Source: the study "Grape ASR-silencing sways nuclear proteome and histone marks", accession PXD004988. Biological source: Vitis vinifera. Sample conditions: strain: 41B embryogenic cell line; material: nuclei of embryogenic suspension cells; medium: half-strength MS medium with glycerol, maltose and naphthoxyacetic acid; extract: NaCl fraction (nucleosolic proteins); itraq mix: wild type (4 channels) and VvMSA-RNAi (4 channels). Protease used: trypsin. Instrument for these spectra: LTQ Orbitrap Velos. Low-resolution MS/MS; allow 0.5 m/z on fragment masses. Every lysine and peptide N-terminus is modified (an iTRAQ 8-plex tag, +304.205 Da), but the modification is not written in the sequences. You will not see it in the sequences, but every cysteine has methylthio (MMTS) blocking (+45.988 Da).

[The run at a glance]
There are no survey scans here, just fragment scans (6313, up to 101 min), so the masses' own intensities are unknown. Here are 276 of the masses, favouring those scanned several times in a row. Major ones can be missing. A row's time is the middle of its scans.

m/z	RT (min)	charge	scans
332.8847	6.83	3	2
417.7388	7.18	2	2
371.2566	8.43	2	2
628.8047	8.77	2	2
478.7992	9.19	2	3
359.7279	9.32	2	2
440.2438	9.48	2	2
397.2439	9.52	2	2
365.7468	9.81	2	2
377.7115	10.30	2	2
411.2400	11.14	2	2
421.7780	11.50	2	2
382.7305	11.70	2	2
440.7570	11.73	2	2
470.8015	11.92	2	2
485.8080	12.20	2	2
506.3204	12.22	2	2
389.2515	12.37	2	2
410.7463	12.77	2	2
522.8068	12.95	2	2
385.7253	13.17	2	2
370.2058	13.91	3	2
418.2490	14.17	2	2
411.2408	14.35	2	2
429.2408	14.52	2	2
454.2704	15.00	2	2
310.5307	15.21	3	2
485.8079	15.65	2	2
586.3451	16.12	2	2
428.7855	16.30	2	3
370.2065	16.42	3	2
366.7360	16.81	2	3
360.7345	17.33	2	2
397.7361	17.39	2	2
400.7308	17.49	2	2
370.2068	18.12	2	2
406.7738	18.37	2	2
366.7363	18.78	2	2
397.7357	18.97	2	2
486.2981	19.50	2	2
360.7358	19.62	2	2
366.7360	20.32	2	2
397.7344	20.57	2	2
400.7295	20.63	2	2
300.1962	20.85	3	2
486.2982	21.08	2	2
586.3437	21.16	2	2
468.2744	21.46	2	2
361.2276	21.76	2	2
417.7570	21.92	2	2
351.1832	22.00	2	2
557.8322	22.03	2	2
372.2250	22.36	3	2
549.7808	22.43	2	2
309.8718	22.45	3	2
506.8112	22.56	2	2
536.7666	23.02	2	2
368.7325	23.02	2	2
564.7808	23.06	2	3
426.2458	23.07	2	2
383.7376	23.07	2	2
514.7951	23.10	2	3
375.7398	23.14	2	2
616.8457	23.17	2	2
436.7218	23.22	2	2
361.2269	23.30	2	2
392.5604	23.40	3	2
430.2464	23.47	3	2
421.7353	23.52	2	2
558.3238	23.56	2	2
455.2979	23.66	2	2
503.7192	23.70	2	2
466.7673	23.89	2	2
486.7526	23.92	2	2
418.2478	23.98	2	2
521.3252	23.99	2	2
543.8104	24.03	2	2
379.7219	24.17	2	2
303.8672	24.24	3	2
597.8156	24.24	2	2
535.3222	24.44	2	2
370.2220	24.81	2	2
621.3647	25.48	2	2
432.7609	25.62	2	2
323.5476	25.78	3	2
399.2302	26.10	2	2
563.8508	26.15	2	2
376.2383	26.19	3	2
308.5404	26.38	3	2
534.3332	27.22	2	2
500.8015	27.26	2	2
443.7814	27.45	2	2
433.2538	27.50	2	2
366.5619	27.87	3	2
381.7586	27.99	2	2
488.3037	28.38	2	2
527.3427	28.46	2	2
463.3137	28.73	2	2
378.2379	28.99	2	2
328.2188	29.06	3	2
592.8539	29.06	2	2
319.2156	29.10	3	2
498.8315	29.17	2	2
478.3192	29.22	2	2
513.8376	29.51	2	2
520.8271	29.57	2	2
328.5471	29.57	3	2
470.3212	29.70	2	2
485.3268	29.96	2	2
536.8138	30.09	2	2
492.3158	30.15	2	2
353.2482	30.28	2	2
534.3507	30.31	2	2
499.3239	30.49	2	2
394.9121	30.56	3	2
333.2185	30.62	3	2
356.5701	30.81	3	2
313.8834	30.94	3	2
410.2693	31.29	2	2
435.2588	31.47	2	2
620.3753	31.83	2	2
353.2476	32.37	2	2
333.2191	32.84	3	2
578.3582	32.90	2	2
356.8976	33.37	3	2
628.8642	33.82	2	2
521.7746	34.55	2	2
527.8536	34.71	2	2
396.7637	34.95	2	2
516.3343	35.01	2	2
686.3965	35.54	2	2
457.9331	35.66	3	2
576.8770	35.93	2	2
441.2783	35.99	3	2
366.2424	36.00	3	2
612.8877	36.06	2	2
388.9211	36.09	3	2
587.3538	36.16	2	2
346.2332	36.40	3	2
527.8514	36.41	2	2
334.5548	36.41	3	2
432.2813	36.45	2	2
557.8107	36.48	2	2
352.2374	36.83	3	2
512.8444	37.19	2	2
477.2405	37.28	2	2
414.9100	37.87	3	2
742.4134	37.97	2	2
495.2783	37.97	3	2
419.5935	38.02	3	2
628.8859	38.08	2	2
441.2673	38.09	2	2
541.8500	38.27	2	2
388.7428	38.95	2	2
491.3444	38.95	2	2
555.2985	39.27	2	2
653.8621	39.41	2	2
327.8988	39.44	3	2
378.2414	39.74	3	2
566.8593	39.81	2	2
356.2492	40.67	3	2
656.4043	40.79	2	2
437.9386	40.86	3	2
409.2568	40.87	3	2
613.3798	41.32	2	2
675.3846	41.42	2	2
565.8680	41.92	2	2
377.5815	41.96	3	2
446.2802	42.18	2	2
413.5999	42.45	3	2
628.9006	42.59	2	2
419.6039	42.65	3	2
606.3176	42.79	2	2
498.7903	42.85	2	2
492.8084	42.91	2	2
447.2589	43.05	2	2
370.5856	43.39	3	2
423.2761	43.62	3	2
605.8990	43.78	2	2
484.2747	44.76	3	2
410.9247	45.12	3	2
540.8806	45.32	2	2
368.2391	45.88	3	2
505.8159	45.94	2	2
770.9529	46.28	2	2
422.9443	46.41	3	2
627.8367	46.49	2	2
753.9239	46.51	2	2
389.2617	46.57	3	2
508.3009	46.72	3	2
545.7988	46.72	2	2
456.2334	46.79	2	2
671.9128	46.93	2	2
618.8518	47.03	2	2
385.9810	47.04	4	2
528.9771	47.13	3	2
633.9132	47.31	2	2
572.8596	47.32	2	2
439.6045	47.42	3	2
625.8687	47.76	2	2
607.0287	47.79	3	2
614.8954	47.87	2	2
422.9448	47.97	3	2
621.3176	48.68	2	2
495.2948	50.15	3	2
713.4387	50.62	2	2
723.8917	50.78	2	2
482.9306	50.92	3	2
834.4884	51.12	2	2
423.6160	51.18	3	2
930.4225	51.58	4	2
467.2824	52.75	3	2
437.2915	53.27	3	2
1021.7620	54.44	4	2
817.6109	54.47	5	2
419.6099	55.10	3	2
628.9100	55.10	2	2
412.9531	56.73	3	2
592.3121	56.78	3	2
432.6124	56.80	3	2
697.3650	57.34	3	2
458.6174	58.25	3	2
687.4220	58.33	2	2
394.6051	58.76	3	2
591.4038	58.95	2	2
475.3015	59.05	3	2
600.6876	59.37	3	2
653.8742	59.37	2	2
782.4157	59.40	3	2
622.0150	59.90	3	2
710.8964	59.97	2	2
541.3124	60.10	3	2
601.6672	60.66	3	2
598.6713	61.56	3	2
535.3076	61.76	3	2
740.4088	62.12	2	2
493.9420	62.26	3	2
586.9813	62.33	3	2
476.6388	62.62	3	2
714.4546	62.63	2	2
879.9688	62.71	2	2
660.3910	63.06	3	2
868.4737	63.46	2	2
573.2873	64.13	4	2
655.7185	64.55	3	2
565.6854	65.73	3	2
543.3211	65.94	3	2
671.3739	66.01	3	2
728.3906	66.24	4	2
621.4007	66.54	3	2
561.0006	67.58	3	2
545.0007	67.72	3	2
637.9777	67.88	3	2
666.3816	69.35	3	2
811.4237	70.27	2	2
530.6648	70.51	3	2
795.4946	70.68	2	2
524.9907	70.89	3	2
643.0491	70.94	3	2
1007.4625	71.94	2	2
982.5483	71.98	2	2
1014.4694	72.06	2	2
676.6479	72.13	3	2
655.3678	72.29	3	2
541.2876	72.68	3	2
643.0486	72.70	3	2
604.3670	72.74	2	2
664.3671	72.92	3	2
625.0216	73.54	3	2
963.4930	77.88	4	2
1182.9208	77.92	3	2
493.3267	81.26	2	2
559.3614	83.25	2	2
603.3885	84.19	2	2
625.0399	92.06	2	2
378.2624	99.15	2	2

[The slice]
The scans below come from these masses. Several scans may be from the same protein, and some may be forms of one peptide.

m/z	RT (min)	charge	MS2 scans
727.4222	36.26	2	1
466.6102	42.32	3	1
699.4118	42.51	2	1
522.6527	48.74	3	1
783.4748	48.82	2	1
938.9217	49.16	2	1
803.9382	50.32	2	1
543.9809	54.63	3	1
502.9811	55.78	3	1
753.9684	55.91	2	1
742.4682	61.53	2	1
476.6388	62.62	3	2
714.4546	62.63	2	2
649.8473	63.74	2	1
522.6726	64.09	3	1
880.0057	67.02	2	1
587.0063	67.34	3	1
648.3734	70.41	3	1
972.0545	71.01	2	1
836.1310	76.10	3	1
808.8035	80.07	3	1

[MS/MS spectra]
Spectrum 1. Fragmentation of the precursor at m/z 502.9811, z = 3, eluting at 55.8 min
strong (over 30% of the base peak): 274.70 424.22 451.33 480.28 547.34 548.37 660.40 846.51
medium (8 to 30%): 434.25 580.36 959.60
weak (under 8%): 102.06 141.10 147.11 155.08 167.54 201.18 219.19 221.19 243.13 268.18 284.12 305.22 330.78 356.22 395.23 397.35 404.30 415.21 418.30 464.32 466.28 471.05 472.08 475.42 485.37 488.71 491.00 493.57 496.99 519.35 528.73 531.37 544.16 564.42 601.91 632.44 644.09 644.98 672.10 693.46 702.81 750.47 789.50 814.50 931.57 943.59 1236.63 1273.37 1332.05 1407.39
Rank 1: ELIEGLPK
Probability: 99%
Source protein: 50S ribosomal protein L12, chloroplastic (VitviT2T_022442, A0ABY9D9U3)
Peaks accounted for:
548.37,y2
480.28,b6++
846.51,b5
660.40,b3
547.34,b2
424.22,y5++ or b5++
274.70,y2++
451.33,y1
959.60,b6
434.25,b1
531.37,y2-NH3
789.50,b4
496.99,p-H2O+++
519.35,a2
943.59,y6-NH3

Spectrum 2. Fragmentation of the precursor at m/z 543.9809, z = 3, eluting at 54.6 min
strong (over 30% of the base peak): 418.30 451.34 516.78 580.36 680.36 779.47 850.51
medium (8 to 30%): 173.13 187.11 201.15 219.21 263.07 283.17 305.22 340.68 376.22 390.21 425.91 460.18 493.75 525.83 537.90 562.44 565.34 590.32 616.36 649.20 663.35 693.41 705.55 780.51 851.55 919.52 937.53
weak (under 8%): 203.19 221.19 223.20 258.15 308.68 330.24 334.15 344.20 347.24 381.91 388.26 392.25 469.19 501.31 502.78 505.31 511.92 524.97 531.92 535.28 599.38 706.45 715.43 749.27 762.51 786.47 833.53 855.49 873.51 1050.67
Rank 1: IM(+15.99)DVASLEK
Probability: 99%
Source protein: 60S ribosomal protein L22-2 (VitviT2T_009512, A0ABY9C5R2)
Peaks accounted for:
580.36,y2
516.78,b7-H2O++
451.34,y1
680.36,b3
779.47,b4
850.51,b5
418.30,b1
919.52,b6-H2O
340.68,b3++
937.53,b6
562.44,y2-H2O
590.32,b8++
425.91,b5++
390.21,b4++
693.41,y3
525.83,b7++
565.34,b2
283.17,b2++
460.18,b6-H2O++
469.19,b6++
347.24,y3++
833.53,y5-H2O
762.51,y4-H2O
1050.67,b7

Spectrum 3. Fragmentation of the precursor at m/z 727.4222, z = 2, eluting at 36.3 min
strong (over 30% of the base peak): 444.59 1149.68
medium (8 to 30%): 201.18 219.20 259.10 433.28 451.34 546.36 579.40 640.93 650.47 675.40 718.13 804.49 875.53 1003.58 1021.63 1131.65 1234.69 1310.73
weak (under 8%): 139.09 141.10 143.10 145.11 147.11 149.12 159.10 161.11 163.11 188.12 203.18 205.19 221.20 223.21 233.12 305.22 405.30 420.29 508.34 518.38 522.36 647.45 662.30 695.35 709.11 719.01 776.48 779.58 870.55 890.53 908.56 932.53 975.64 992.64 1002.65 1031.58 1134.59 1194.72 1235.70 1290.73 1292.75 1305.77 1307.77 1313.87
Rank 1: QLEEAGAK
Probability: 99%
Source protein: 50S ribosomal protein L12, chloroplastic (VitviT2T_022442, A0ABY9D9U3)
Peaks accounted for:
433.28,b1
1021.63,y7
804.49,b4
675.40,b3
451.34,y1
546.36,b2
875.53,b5
1003.58,b7
579.40,y3
650.47,y4
908.56,y6
779.58,y5
932.53,b6
405.30,a1
518.38,a2
522.36,y2
647.45,a3
776.48,a4
890.53,y6-H2O
975.64,a7

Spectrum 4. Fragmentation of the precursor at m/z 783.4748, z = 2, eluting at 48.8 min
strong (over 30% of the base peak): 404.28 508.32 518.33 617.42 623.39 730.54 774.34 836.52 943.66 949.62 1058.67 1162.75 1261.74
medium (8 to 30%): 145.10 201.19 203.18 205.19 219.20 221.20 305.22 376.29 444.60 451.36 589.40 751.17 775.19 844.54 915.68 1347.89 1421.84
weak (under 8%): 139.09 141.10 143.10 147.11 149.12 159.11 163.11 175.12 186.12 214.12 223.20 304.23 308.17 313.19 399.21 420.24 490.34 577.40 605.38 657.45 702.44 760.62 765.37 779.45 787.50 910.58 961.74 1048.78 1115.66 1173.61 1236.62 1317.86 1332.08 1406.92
Rank 1: VNVIGGVN(+0.98)GK
Probability: 99%
Source protein: RRM domain-containing protein (VITISV_029873, A5ATR5)
Peaks accounted for:
508.32,y2
1058.67,b8
617.42,b3
518.33,b2
404.28,b1
623.39,y3
730.54,b4
774.34,p-H2O++
836.52,y6
949.62,y7
943.66,b7
1162.75,y9
589.40,a3
844.54,b6
451.36,y1
376.29,a1
915.68,a7
1115.66,b9
787.50,b5
1048.78,y8
605.38,y3-H2O
779.45,y5
702.44,a4

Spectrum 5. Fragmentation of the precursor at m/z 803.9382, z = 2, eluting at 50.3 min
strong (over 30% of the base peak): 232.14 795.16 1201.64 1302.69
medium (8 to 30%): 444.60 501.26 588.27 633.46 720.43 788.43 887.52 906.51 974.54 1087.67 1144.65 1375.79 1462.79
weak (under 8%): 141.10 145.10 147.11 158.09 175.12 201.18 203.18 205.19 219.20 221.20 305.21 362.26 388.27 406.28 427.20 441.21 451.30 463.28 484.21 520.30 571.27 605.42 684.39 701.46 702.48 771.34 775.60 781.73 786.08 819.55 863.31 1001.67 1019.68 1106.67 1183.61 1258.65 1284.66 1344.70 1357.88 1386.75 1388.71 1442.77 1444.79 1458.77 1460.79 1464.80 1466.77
Rank 1: TGGLSVSLSGPDGR
Probability: 99%
Source protein: AT-hook motif nuclear-localized protein (VITISV_030792, A5AT53)
Peaks accounted for:
795.16,p-H2O++
232.14,y2
1201.64,y13
444.60,y9++
788.43,y8
1375.79,b12
974.54,y10
1144.65,y12
588.27,y6
720.43,b5
501.26,y5
906.51,b7
633.46,b4
1087.67,y11
887.52,y9
484.21,y5-NH3
520.30,b3
701.46,y7
406.28,b1
819.55,b6
175.12,y1
463.28,b2
771.34,y8-NH3
1106.67,b9
605.42,a4
1019.68,b8
427.20,y4-NH3
158.09,y1-NH3
571.27,y6-NH3
1183.61,y13-H2O
1357.88,b12-H2O
684.39,y7-NH3
1001.67,b8-H2O

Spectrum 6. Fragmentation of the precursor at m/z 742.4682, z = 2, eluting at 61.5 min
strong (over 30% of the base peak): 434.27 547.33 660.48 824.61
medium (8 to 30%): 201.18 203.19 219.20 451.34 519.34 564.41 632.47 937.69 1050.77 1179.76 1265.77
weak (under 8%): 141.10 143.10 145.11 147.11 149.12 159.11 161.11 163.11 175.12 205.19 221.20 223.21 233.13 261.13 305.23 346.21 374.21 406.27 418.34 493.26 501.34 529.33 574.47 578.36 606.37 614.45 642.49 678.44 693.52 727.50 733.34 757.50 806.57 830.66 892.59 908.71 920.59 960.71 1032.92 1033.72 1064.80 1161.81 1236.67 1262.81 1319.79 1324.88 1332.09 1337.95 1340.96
Rank 1: ELIPYLK
Probability: 98%
Source protein: HMA domain-containing protein (VitviT2T_012047, A0ABY9CE10)
Peaks accounted for:
824.61,y4
660.48,b3
547.33,b2
434.27,b1
451.34,y1
1050.77,y6
632.47,a3
519.34,a2
937.69,y5
564.41,y2
727.50,y3
406.27,a1
642.49,b3-H2O
806.57,y4-H2O
529.33,b2-H2O
757.50,b4

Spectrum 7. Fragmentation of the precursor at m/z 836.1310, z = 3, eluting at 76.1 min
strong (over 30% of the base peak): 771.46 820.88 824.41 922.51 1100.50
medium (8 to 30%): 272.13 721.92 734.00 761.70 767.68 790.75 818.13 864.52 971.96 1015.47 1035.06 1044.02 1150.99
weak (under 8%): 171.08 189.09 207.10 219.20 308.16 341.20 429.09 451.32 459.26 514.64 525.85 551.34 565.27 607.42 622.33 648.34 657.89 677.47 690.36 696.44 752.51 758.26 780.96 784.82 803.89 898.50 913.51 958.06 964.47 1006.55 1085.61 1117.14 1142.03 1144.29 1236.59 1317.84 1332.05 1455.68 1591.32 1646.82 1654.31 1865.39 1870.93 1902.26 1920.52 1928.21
Rank 1: LKAEYTQVVSDVSGLTST
Probability: 99%
Source protein: H/ACA ribonucleoprotein complex subunit 2 (VvCHDp000397_1, A0A438JZ49)
Peaks accounted for:
922.51,b11++
1100.50,b15++
820.88,b9++
771.46,b8++
721.92,b7++
971.96,b12++
1044.02,b14++
1015.47,b13++
1150.99,b16++
1035.06,b14-NH3++ or b14-H2O++
864.52,b10++
189.09,y2-H2O
525.85,b4++
657.89,b6++
607.42,b5++
207.10,y2
308.16,y3
565.27,y6

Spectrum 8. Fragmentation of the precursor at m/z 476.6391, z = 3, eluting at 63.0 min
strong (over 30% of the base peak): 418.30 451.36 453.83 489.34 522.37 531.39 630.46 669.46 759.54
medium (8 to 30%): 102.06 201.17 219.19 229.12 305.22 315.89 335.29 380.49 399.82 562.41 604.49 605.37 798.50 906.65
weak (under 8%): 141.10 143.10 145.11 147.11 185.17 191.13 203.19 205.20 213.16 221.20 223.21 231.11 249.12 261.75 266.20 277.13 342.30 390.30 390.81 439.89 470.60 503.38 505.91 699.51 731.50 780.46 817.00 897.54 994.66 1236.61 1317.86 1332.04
Rank 1: IIVEFAK
Probability: 99%
Source protein: Uncharacterized protein (VitviT2T_019133, A0ABY9D1N5)
Peaks accounted for:
451.36,y1
531.39,b2
522.37,y2
759.54,b4
453.83,b5++
418.30,b1
489.34,b6++
669.46,y3
630.46,b3
798.50,y4
335.29,y3++
380.49,b4++
315.89,b3++
906.65,b5
399.82,y4++
780.46,y4-H2O
261.75,y2++
390.81,y4-H2O++
897.54,y5
503.38,a2
390.30,a1

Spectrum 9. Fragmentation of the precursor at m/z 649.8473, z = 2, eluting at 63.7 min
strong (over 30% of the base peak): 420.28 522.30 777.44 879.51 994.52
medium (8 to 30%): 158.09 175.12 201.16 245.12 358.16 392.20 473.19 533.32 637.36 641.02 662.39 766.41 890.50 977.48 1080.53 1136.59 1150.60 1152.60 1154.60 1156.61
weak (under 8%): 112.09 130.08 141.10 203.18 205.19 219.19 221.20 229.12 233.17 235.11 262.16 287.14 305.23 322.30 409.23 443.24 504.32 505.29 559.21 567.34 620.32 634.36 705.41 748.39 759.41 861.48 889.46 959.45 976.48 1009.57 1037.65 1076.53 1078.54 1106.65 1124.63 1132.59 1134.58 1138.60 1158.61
Rank 1: DLEDLFSR
Probability: 99%
Source protein: Uncharacterized protein (VitviT2T_019133, A0ABY9D1N5)
Peaks accounted for:
777.44,b4
522.30,y4
879.51,y7
420.28,b1
175.12,y1
637.36,y5
245.12,y2-NH3
890.50,b5
641.02,p-H2O++
662.39,b3
766.41,y6
533.32,b2
392.20,a1 or y3-NH3
158.09,y1-NH3
262.16,y2
409.23,y3
1037.65,b6
861.48,y7-H2O
634.36,a3
748.39,y6-H2O
620.32,y5-NH3
1124.63,b7
1106.65,b7-H2O
504.32,y4-H2O
759.41,b4-H2O
1009.57,a6

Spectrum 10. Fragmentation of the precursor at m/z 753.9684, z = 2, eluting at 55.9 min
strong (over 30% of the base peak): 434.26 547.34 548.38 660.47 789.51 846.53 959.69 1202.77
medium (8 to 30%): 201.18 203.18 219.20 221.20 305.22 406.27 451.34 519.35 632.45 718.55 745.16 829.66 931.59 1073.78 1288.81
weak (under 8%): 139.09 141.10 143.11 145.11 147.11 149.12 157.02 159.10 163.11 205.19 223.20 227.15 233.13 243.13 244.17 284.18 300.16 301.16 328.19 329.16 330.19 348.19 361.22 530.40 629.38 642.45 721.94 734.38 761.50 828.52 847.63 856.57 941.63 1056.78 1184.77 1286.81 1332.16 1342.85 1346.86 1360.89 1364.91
The same neutral mass as scan 1, at another charge and at about the same time. Recurring here: that scan's b1, b2, b3, b4, b5, b6, y1 and y2.
Rank 1: ELIEGLPK
Probability: 99%
Source protein: 50S ribosomal protein L12, chloroplastic (VitviT2T_022442, A0ABY9D9U3)
Peaks accounted for:
548.38,y2
434.26,b1
959.69,b6
846.53,b5
547.34,b2
660.47,b3
789.51,b4
718.55,y4
931.59,a6
1073.78,y7
519.35,a2
451.34,y1
745.16,p-H2O++
632.45,a3
406.27,a1
941.63,b6-H2O
828.52,b5-H2O
761.50,a4
642.45,b3-H2O

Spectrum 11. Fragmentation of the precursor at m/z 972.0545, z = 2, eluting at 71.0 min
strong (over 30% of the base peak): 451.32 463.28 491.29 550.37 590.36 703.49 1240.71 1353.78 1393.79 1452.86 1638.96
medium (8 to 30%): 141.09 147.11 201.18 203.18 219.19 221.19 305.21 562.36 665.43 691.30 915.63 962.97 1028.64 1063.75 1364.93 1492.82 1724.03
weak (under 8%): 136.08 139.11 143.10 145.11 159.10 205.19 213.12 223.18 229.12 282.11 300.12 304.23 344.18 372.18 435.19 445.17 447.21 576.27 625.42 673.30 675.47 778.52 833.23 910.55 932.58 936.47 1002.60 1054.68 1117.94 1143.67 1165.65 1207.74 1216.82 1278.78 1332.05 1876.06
Rank 1: WVLPDSYLDVK
Probability: 50%
Competing matches: WVLPDSYIDVK (50%)
Mass alone cannot separate the I and L versions.
Source protein: Multiple organellar RNA editing factor 8, chloroplastic/mitochondrial (MORF8_1, A0A438E5L4)
Peaks accounted for under the best match:
1240.71,y8
491.29,b1
703.49,b3
590.36,b2
1393.79,b9
550.37,y2
451.32,y1
1353.78,y9
1452.86,y10
463.28,a1
1028.64,y6
915.63,b5
1492.82,b10
962.97,p-H2O++
562.36,a2
665.43,y3
675.47,a3
1165.65,b7
778.52,y4
1278.78,b8
136.08,immonium Y
159.10,immonium W
1002.60,b6
1143.67,y7

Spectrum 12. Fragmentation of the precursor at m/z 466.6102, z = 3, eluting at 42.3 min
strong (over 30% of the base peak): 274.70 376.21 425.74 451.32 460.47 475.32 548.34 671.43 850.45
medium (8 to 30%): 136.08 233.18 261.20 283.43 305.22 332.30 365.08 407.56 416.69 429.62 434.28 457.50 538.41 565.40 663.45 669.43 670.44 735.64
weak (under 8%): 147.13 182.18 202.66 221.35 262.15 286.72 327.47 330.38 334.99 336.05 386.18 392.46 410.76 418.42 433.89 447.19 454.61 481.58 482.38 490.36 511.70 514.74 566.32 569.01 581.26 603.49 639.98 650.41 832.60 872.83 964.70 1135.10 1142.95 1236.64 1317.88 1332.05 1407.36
Rank 1: AVPYDPK
Probability: 95%
Source protein: Multiple organellar RNA editing factor 8, chloroplastic/mitochondrial (MORF8_1, A0A438E5L4)
Peaks accounted for:
548.34,y2
274.70,y2++
475.32,b2
376.21,b1
850.45,b5
460.47,p-H2O+++
451.32,y1
425.74,b5++
663.45,y3
332.30,y3++
136.08,immonium Y
434.28,y1-NH3
416.69,b5-H2O++
511.70,y6++

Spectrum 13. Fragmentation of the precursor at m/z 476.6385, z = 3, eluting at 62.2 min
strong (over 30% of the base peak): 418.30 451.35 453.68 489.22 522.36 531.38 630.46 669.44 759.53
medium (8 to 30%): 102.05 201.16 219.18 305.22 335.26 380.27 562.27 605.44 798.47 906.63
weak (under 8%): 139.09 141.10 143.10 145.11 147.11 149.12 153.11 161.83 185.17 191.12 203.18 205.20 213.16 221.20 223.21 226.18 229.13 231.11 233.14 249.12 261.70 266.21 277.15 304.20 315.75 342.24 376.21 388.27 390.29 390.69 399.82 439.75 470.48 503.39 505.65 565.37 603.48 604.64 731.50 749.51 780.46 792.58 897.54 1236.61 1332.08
The same precursor as scan 8. The peaks in common include that scan's y1, y2, y2++, y3, y3++, y4, y4++ and y5.
Rank 1: IIVEFAK
Probability: 99%
Source protein: Uncharacterized protein (VitviT2T_019133, A0ABY9D1N5)
Peaks accounted for:
451.35,y1
522.36,y2
531.38,b2
759.53,b4
418.30,b1
453.68,b5++
630.46,b3
669.44,y3
489.22,b6++
798.47,y4
335.26,y3++
380.27,b4++
906.63,b5
261.70,y2++
315.75,b3++
390.29,a1
399.82,y4++
780.46,y4-H2O
897.54,y5
503.39,a2
266.21,b2++

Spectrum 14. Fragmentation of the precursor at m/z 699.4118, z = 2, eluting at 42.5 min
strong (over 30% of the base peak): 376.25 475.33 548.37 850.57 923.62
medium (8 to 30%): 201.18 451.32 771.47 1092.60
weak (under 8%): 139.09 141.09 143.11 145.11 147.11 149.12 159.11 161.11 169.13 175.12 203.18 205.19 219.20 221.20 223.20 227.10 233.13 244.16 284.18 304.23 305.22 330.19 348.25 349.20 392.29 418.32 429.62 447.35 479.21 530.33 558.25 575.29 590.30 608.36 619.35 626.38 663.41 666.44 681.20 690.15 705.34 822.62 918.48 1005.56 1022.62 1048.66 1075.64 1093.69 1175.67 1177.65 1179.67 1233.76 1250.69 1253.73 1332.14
Same neutral mass as scan 12, at another charge and at about the same time. Recurring here: that scan's b1, b2, b5, y1, y2 and y3.
Rank 1: AVPYDPK
Probability: 90%
Source protein: Multiple organellar RNA editing factor 8, chloroplastic/mitochondrial (MORF8_1, A0A438E5L4)
Peaks accounted for:
548.37,y2
850.57,b5
376.25,b1
475.33,b2
923.62,y5
451.32,y1
447.35,a2
1022.62,y6
1005.56,y6-NH3
348.25,a1
530.33,y2-H2O
663.41,y3

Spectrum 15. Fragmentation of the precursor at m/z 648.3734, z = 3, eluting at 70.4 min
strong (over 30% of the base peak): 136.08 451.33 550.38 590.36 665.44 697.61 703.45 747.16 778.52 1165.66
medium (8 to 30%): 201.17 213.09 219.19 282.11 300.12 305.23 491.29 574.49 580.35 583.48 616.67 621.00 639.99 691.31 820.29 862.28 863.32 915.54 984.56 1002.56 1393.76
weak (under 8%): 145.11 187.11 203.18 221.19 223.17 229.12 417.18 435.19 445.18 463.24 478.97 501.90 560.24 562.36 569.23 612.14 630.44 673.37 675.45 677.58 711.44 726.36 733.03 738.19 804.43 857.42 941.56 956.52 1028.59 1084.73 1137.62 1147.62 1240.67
Rank 1: WVLPDSYLDVK
Probability: 50%
Competing matches: WVLPDSYIDVK (50%)
Mass alone cannot separate the I and L versions.
Source protein: Multiple organellar RNA editing factor 8, chloroplastic/mitochondrial (MORF8_1, A0A438E5L4)
Peaks accounted for under the best match:
451.33,y1
665.44,y3
703.45,b3
590.36,b2
136.08,immonium Y
697.61,b9++
550.38,y2
747.16,b10++
1165.66,b7
778.52,y4
1002.56,b6
491.29,b1
639.99,b8++
984.56,b6-H2O
574.49,b7-H2O++
621.00,y8++
583.48,b7++
915.54,b5
1393.76,b9
1240.67,y8
1147.62,b7-H2O
562.36,a2
675.45,a3
941.56,y5
1028.59,y6
677.58,y9++
501.90,b6++

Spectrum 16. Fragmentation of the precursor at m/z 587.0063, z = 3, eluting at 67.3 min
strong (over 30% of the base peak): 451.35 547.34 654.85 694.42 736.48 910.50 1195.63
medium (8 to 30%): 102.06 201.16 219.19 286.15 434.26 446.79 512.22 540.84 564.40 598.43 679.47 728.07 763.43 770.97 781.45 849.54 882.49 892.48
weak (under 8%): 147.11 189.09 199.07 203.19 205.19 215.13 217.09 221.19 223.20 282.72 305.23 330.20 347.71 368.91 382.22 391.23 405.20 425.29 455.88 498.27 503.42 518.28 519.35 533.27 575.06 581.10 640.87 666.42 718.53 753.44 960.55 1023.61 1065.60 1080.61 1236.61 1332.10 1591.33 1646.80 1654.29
Rank 1: ELFSEIGDIK
Probability: 99%
Source protein: RRM domain-containing protein (VITISV_029873, A5ATR5)
Peaks accounted for:
451.35,y1
910.50,b5
736.48,y4
547.34,b2
694.42,b3
1195.63,b8
654.85,b9++
679.47,y3
564.40,y2
434.26,b1
512.22,b6++
763.43,b4-H2O
781.45,b4
540.84,b7++
892.48,b5-H2O
849.54,y5
882.49,a5
446.79,b5-H2O++
598.43,b8++
718.53,y4-H2O
282.72,y2++
1023.61,b6
666.42,a3
425.29,y5++
391.23,b4++
455.88,b5++
347.71,b3++
519.35,a2
503.42,b6-H2O++
1065.60,y7
533.27,y7++
1080.61,b7

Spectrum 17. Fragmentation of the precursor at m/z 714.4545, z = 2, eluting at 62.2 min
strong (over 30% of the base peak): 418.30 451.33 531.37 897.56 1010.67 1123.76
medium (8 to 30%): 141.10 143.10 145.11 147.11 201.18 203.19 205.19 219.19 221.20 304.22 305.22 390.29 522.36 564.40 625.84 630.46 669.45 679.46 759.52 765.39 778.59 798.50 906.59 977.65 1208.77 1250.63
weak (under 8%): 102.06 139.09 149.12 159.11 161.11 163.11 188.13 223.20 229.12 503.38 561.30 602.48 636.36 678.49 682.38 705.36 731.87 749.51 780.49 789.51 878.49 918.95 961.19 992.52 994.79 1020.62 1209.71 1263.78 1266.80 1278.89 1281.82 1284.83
Same neutral mass as scan 13, in a different charge state and at about the same time. Shared peaks include that scan's b3, b4, b5, y1, y2, y3, y4 and y5.
Rank 1: IIVEFAK
Probability: 98%
Source protein: Uncharacterized protein (VitviT2T_019133, A0ABY9D1N5)
Peaks accounted for:
418.30,b1
1010.67,y6
531.37,b2
451.33,y1
897.56,y5
759.52,b4
630.46,b3
798.50,y4
669.45,y3
522.36,y2
390.29,a1
977.65,b6
906.59,b5
503.38,a2
878.49,a5
780.49,y4-H2O
602.48,a3

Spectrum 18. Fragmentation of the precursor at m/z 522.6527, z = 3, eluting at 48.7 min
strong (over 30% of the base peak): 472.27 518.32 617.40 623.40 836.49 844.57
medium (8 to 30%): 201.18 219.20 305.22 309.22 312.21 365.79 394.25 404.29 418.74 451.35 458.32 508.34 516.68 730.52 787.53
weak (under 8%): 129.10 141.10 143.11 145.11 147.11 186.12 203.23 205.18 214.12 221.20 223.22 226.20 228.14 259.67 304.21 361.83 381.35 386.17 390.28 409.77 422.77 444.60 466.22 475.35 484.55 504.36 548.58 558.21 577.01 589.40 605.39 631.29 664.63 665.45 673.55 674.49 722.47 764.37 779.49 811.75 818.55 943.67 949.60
The same neutral mass as scan 4, at another charge and at about the same time. Shared peaks include scan 4's b6, b7, y1, y2, y3, y5, y6 and y7.
Rank 1: VNVIGGVN(+0.98)GK
Probability: 99%
Source protein: RRM domain-containing protein (VITISV_029873, A5ATR5)
Peaks accounted for:
623.40,y3
472.27,b7++
617.40,b3
844.57,b6
518.32,b2
836.49,y6
451.35,y1
508.34,y2
730.52,b4
309.22,b3++
394.25,b5++
787.53,b5
404.29,b1
516.68,p-H2O+++
365.79,b4++
312.21,y3++
418.74,y6++
589.40,a3
779.49,y5
605.39,y3-H2O
361.83,y4++
422.77,b6++
390.28,y5++
722.47,y4
943.67,b7
475.35,y7++
949.60,y7

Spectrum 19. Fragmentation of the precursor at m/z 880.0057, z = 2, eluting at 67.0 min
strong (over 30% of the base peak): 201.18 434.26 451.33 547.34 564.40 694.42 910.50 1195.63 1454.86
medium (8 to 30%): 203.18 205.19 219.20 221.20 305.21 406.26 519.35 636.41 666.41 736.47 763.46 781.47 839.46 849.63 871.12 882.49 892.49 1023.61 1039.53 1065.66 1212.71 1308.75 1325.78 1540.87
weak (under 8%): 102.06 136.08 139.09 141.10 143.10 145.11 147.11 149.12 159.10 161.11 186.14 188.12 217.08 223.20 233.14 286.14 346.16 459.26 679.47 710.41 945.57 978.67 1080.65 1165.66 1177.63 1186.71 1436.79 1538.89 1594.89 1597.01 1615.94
Same neutral mass as scan 16, in a different charge state and at about the same time. The peaks in common include that scan's b7, b8, y1, y2, y3, y4, y5 and y7.
Rank 1: ELFSEIGDIK
Probability: 99%
Source protein: RRM domain-containing protein (VITISV_029873, A5ATR5)
Peaks accounted for:
434.26,b1
1195.63,b8
910.50,b5
564.40,y2
547.34,b2
451.33,y1
694.42,b3
1023.61,b6
1325.78,y9
736.47,y4
1308.75,b9
1065.66,y7
781.47,b4
849.63,y5
1212.71,y8
666.41,a3
519.35,a2
871.12,p-H2O++
892.49,b5-H2O
882.49,a5
763.46,b4-H2O
406.26,a1
1080.65,b7
1177.63,b8-H2O
978.67,y6
679.47,y3

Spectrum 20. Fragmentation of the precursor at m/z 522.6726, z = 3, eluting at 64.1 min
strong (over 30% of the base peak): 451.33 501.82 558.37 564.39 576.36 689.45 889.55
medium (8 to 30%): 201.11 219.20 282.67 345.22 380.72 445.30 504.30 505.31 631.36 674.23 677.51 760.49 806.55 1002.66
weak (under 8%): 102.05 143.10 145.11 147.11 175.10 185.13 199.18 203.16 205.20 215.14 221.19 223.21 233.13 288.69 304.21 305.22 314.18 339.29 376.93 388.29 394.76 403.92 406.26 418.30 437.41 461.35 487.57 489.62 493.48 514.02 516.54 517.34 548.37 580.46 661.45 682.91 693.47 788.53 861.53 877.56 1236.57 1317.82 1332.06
Rank 1: TVAIAEIIK
Probability: 99%
Source protein: DNA/RNA-binding protein Alba-like domain-containing protein (VitviT2T_009999, A0ABY9C790)
Peaks accounted for:
451.33,y1
564.39,y2
501.82,b7++
889.55,b6
576.36,b3
558.37,b8++ or b3-H2O
689.45,b4
760.49,b5
677.51,y3
505.31,b2
1002.66,b7
445.30,b6++
380.72,b5++
806.55,y4
345.22,b4++
282.67,y2++
877.56,y5
406.26,b1
339.29,y3++
548.37,a3
788.53,y4-H2O

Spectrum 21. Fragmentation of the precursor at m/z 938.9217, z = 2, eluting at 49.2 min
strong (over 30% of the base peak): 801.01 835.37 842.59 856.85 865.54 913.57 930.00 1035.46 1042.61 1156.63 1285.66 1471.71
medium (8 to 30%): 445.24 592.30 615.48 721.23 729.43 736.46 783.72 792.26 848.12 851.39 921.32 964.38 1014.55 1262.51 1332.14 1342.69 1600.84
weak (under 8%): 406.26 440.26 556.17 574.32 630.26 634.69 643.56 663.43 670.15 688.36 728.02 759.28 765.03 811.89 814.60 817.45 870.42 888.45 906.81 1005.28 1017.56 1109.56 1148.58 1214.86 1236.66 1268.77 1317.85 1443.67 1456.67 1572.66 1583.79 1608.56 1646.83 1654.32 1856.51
Rank 1: YFNIAENEGEEEE
Probability: 99%
Source protein: 60S ribosomal protein L22-2 (VitviT2T_009512, A0ABY9C5R2)
Peaks accounted for:
1042.61,b6
842.59,b4
1285.66,b8
930.00,p-H2O++
913.57,b5
1156.63,b7
1035.46,y9
835.37,y7
1471.71,b10
964.38,y8
1600.84,b11
1262.51,y11
1342.69,b9
721.23,y6
592.30,y5
1014.55,a6
729.43,b3
615.48,b2
1148.58,y10
817.45,y7-H2O
1268.77,b8-NH3
574.32,y5-H2O
814.60,a4
406.26,y3
1583.79,b11-NH3
1443.67,a10
440.26,a1
1017.56,y9-H2O

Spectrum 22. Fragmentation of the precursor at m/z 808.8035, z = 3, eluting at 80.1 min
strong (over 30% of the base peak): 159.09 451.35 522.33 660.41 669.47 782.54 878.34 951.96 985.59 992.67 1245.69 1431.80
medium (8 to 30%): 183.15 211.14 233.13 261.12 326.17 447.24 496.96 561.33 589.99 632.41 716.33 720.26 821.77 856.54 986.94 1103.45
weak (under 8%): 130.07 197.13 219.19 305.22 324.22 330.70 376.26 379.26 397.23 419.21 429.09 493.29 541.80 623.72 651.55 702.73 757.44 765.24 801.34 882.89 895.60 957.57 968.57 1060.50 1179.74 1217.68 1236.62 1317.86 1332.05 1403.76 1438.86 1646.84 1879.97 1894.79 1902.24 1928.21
Rank 1: AANVPVEPYWPLLFAK picked at isotope +1
Probability: 99%
Source protein: 60S acidic ribosomal protein P1-1 (RPP1A_2, A0A438DQI5)
Peaks accounted for:
992.67,y6
985.59,b7
669.47,y3
660.41,b4
1245.69,b9
159.09,immonium W
522.33,y2
1431.80,b10
878.34,b13++
951.96,b14++
782.54,y4
451.35,y1
496.96,y6++
716.33,b10++
856.54,b6
986.94,b15++
821.77,b12++
561.33,b3
589.99,y7++
447.24,b2
720.26,y9++
632.41,a4
895.60,y5
1438.86,y9
1902.24,b14
541.80,b8++
376.26,b1
493.29,b7++
330.70,b4++
379.26,b5++
957.57,a7
757.44,b5
968.57,b7-NH3

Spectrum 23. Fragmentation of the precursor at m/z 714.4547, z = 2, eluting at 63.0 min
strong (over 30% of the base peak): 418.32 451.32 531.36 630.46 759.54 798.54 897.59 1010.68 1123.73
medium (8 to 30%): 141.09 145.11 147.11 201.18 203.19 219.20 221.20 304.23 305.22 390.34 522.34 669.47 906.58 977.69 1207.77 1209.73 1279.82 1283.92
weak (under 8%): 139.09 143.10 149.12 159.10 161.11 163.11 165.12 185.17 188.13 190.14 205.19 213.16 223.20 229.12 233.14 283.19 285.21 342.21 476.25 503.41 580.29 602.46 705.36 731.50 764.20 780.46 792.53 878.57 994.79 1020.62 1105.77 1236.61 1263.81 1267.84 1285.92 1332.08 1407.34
The same precursor as scan 17. Shared peaks include scan 17's b5, b6, y1, y2, y3, y4, y5 and y6.
Rank 1: IIVEFAK
Probability: 98%
Source protein: Uncharacterized protein (VitviT2T_019133, A0ABY9D1N5)
Peaks accounted for:
418.32,b1
1010.68,y6
531.36,b2
897.59,y5
759.54,b4
630.46,b3
451.32,y1
798.54,y4
669.47,y3
522.34,y2
390.34,a1
906.58,b5
977.69,b6
780.46,y4-H2O
503.41,a2
602.46,a3
731.50,a4
878.57,a5

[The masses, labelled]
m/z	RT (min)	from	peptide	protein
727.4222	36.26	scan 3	QLEEAGAK	50S ribosomal protein L12, chloroplastic (A0ABY9D9U3)
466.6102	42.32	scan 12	AVPYDPK	Multiple organellar RNA editing factor 8, chloroplastic/mitochondrial (A0A438E5L4)
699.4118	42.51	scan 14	AVPYDPK	Multiple organellar RNA editing factor 8, chloroplastic/mitochondrial (A0A438E5L4)
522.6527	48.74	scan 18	VNVIGGVN(+0.98)GK	RRM domain-containing protein (A5ATR5)
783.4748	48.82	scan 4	VNVIGGVN(+0.98)GK	RRM domain-containing protein (A5ATR5)
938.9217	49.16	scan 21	YFNIAENEGEEEE	60S ribosomal protein L22-2 (A0ABY9C5R2)
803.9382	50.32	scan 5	TGGLSVSLSGPDGR	AT-hook motif nuclear-localized protein (A5AT53)
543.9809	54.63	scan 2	IM(+15.99)DVASLEK	60S ribosomal protein L22-2 (A0ABY9C5R2)
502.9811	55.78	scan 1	ELIEGLPK	50S ribosomal protein L12, chloroplastic (A0ABY9D9U3)
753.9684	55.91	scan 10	ELIEGLPK	50S ribosomal protein L12, chloroplastic (A0ABY9D9U3)
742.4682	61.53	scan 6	ELIPYLK	HMA domain-containing protein (A0ABY9CE10)
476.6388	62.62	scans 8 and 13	IIVEFAK	Uncharacterized protein (A0ABY9D1N5)
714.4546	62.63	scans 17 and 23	IIVEFAK	Uncharacterized protein (A0ABY9D1N5)
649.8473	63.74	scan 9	DLEDLFSR	Uncharacterized protein (A0ABY9D1N5)
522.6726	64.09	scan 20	TVAIAEIIK	DNA/RNA-binding protein Alba-like domain-containing protein (A0ABY9C790)
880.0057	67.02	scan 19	ELFSEIGDIK	RRM domain-containing protein (A5ATR5)
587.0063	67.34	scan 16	ELFSEIGDIK	RRM domain-containing protein (A5ATR5)
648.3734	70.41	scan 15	WVLPDSYLDVK (I or L uncertain)	Multiple organellar RNA editing factor 8, chloroplastic/mitochondrial (A0A438E5L4)
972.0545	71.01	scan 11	WVLPDSYLDVK (I or L uncertain)	Multiple organellar RNA editing factor 8, chloroplastic/mitochondrial (A0A438E5L4)
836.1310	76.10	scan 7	LKAEYTQVVSDVSGLTST	H/ACA ribonucleoprotein complex subunit 2 (A0A438JZ49)
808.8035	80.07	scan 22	AANVPVEPYWPLLFAK picked at isotope +1	60S acidic ribosomal protein P1-1 (A0A438DQI5)

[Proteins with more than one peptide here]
- Scans 1, 3 and 10: 2 peptides of 50S ribosomal protein L12, chloroplastic (VitviT2T_022442, A0ABY9D9U3). These scans cover residues 149-156 and 173-180 of its 184 residues.
- Scans 2 and 21: 2 peptides of 60S ribosomal protein L22-2 (VitviT2T_009512, A0ABY9C5R2). These scans cover residues 30-38 and 112-124 of its 124 residues.
- Scans 4, 16, 18 and 19: 2 peptides of RRM domain-containing protein (VITISV_029873, A5ATR5). These scans cover residues 143-152 and 212-221 of its 348 residues.
- Scans 8, 9, 13, 17 and 23: 2 peptides of Uncharacterized protein (VitviT2T_019133, A0ABY9D1N5). These scans cover residues 526-533 and 574-580 of its 804 residues.
- Scans 11, 12, 14 and 15: 2 peptides of Multiple organellar RNA editing factor 8, chloroplastic/mitochondrial (MORF8_1, A0A438E5L4). These scans cover residues 168-178 and 239-245 of its 501 residues.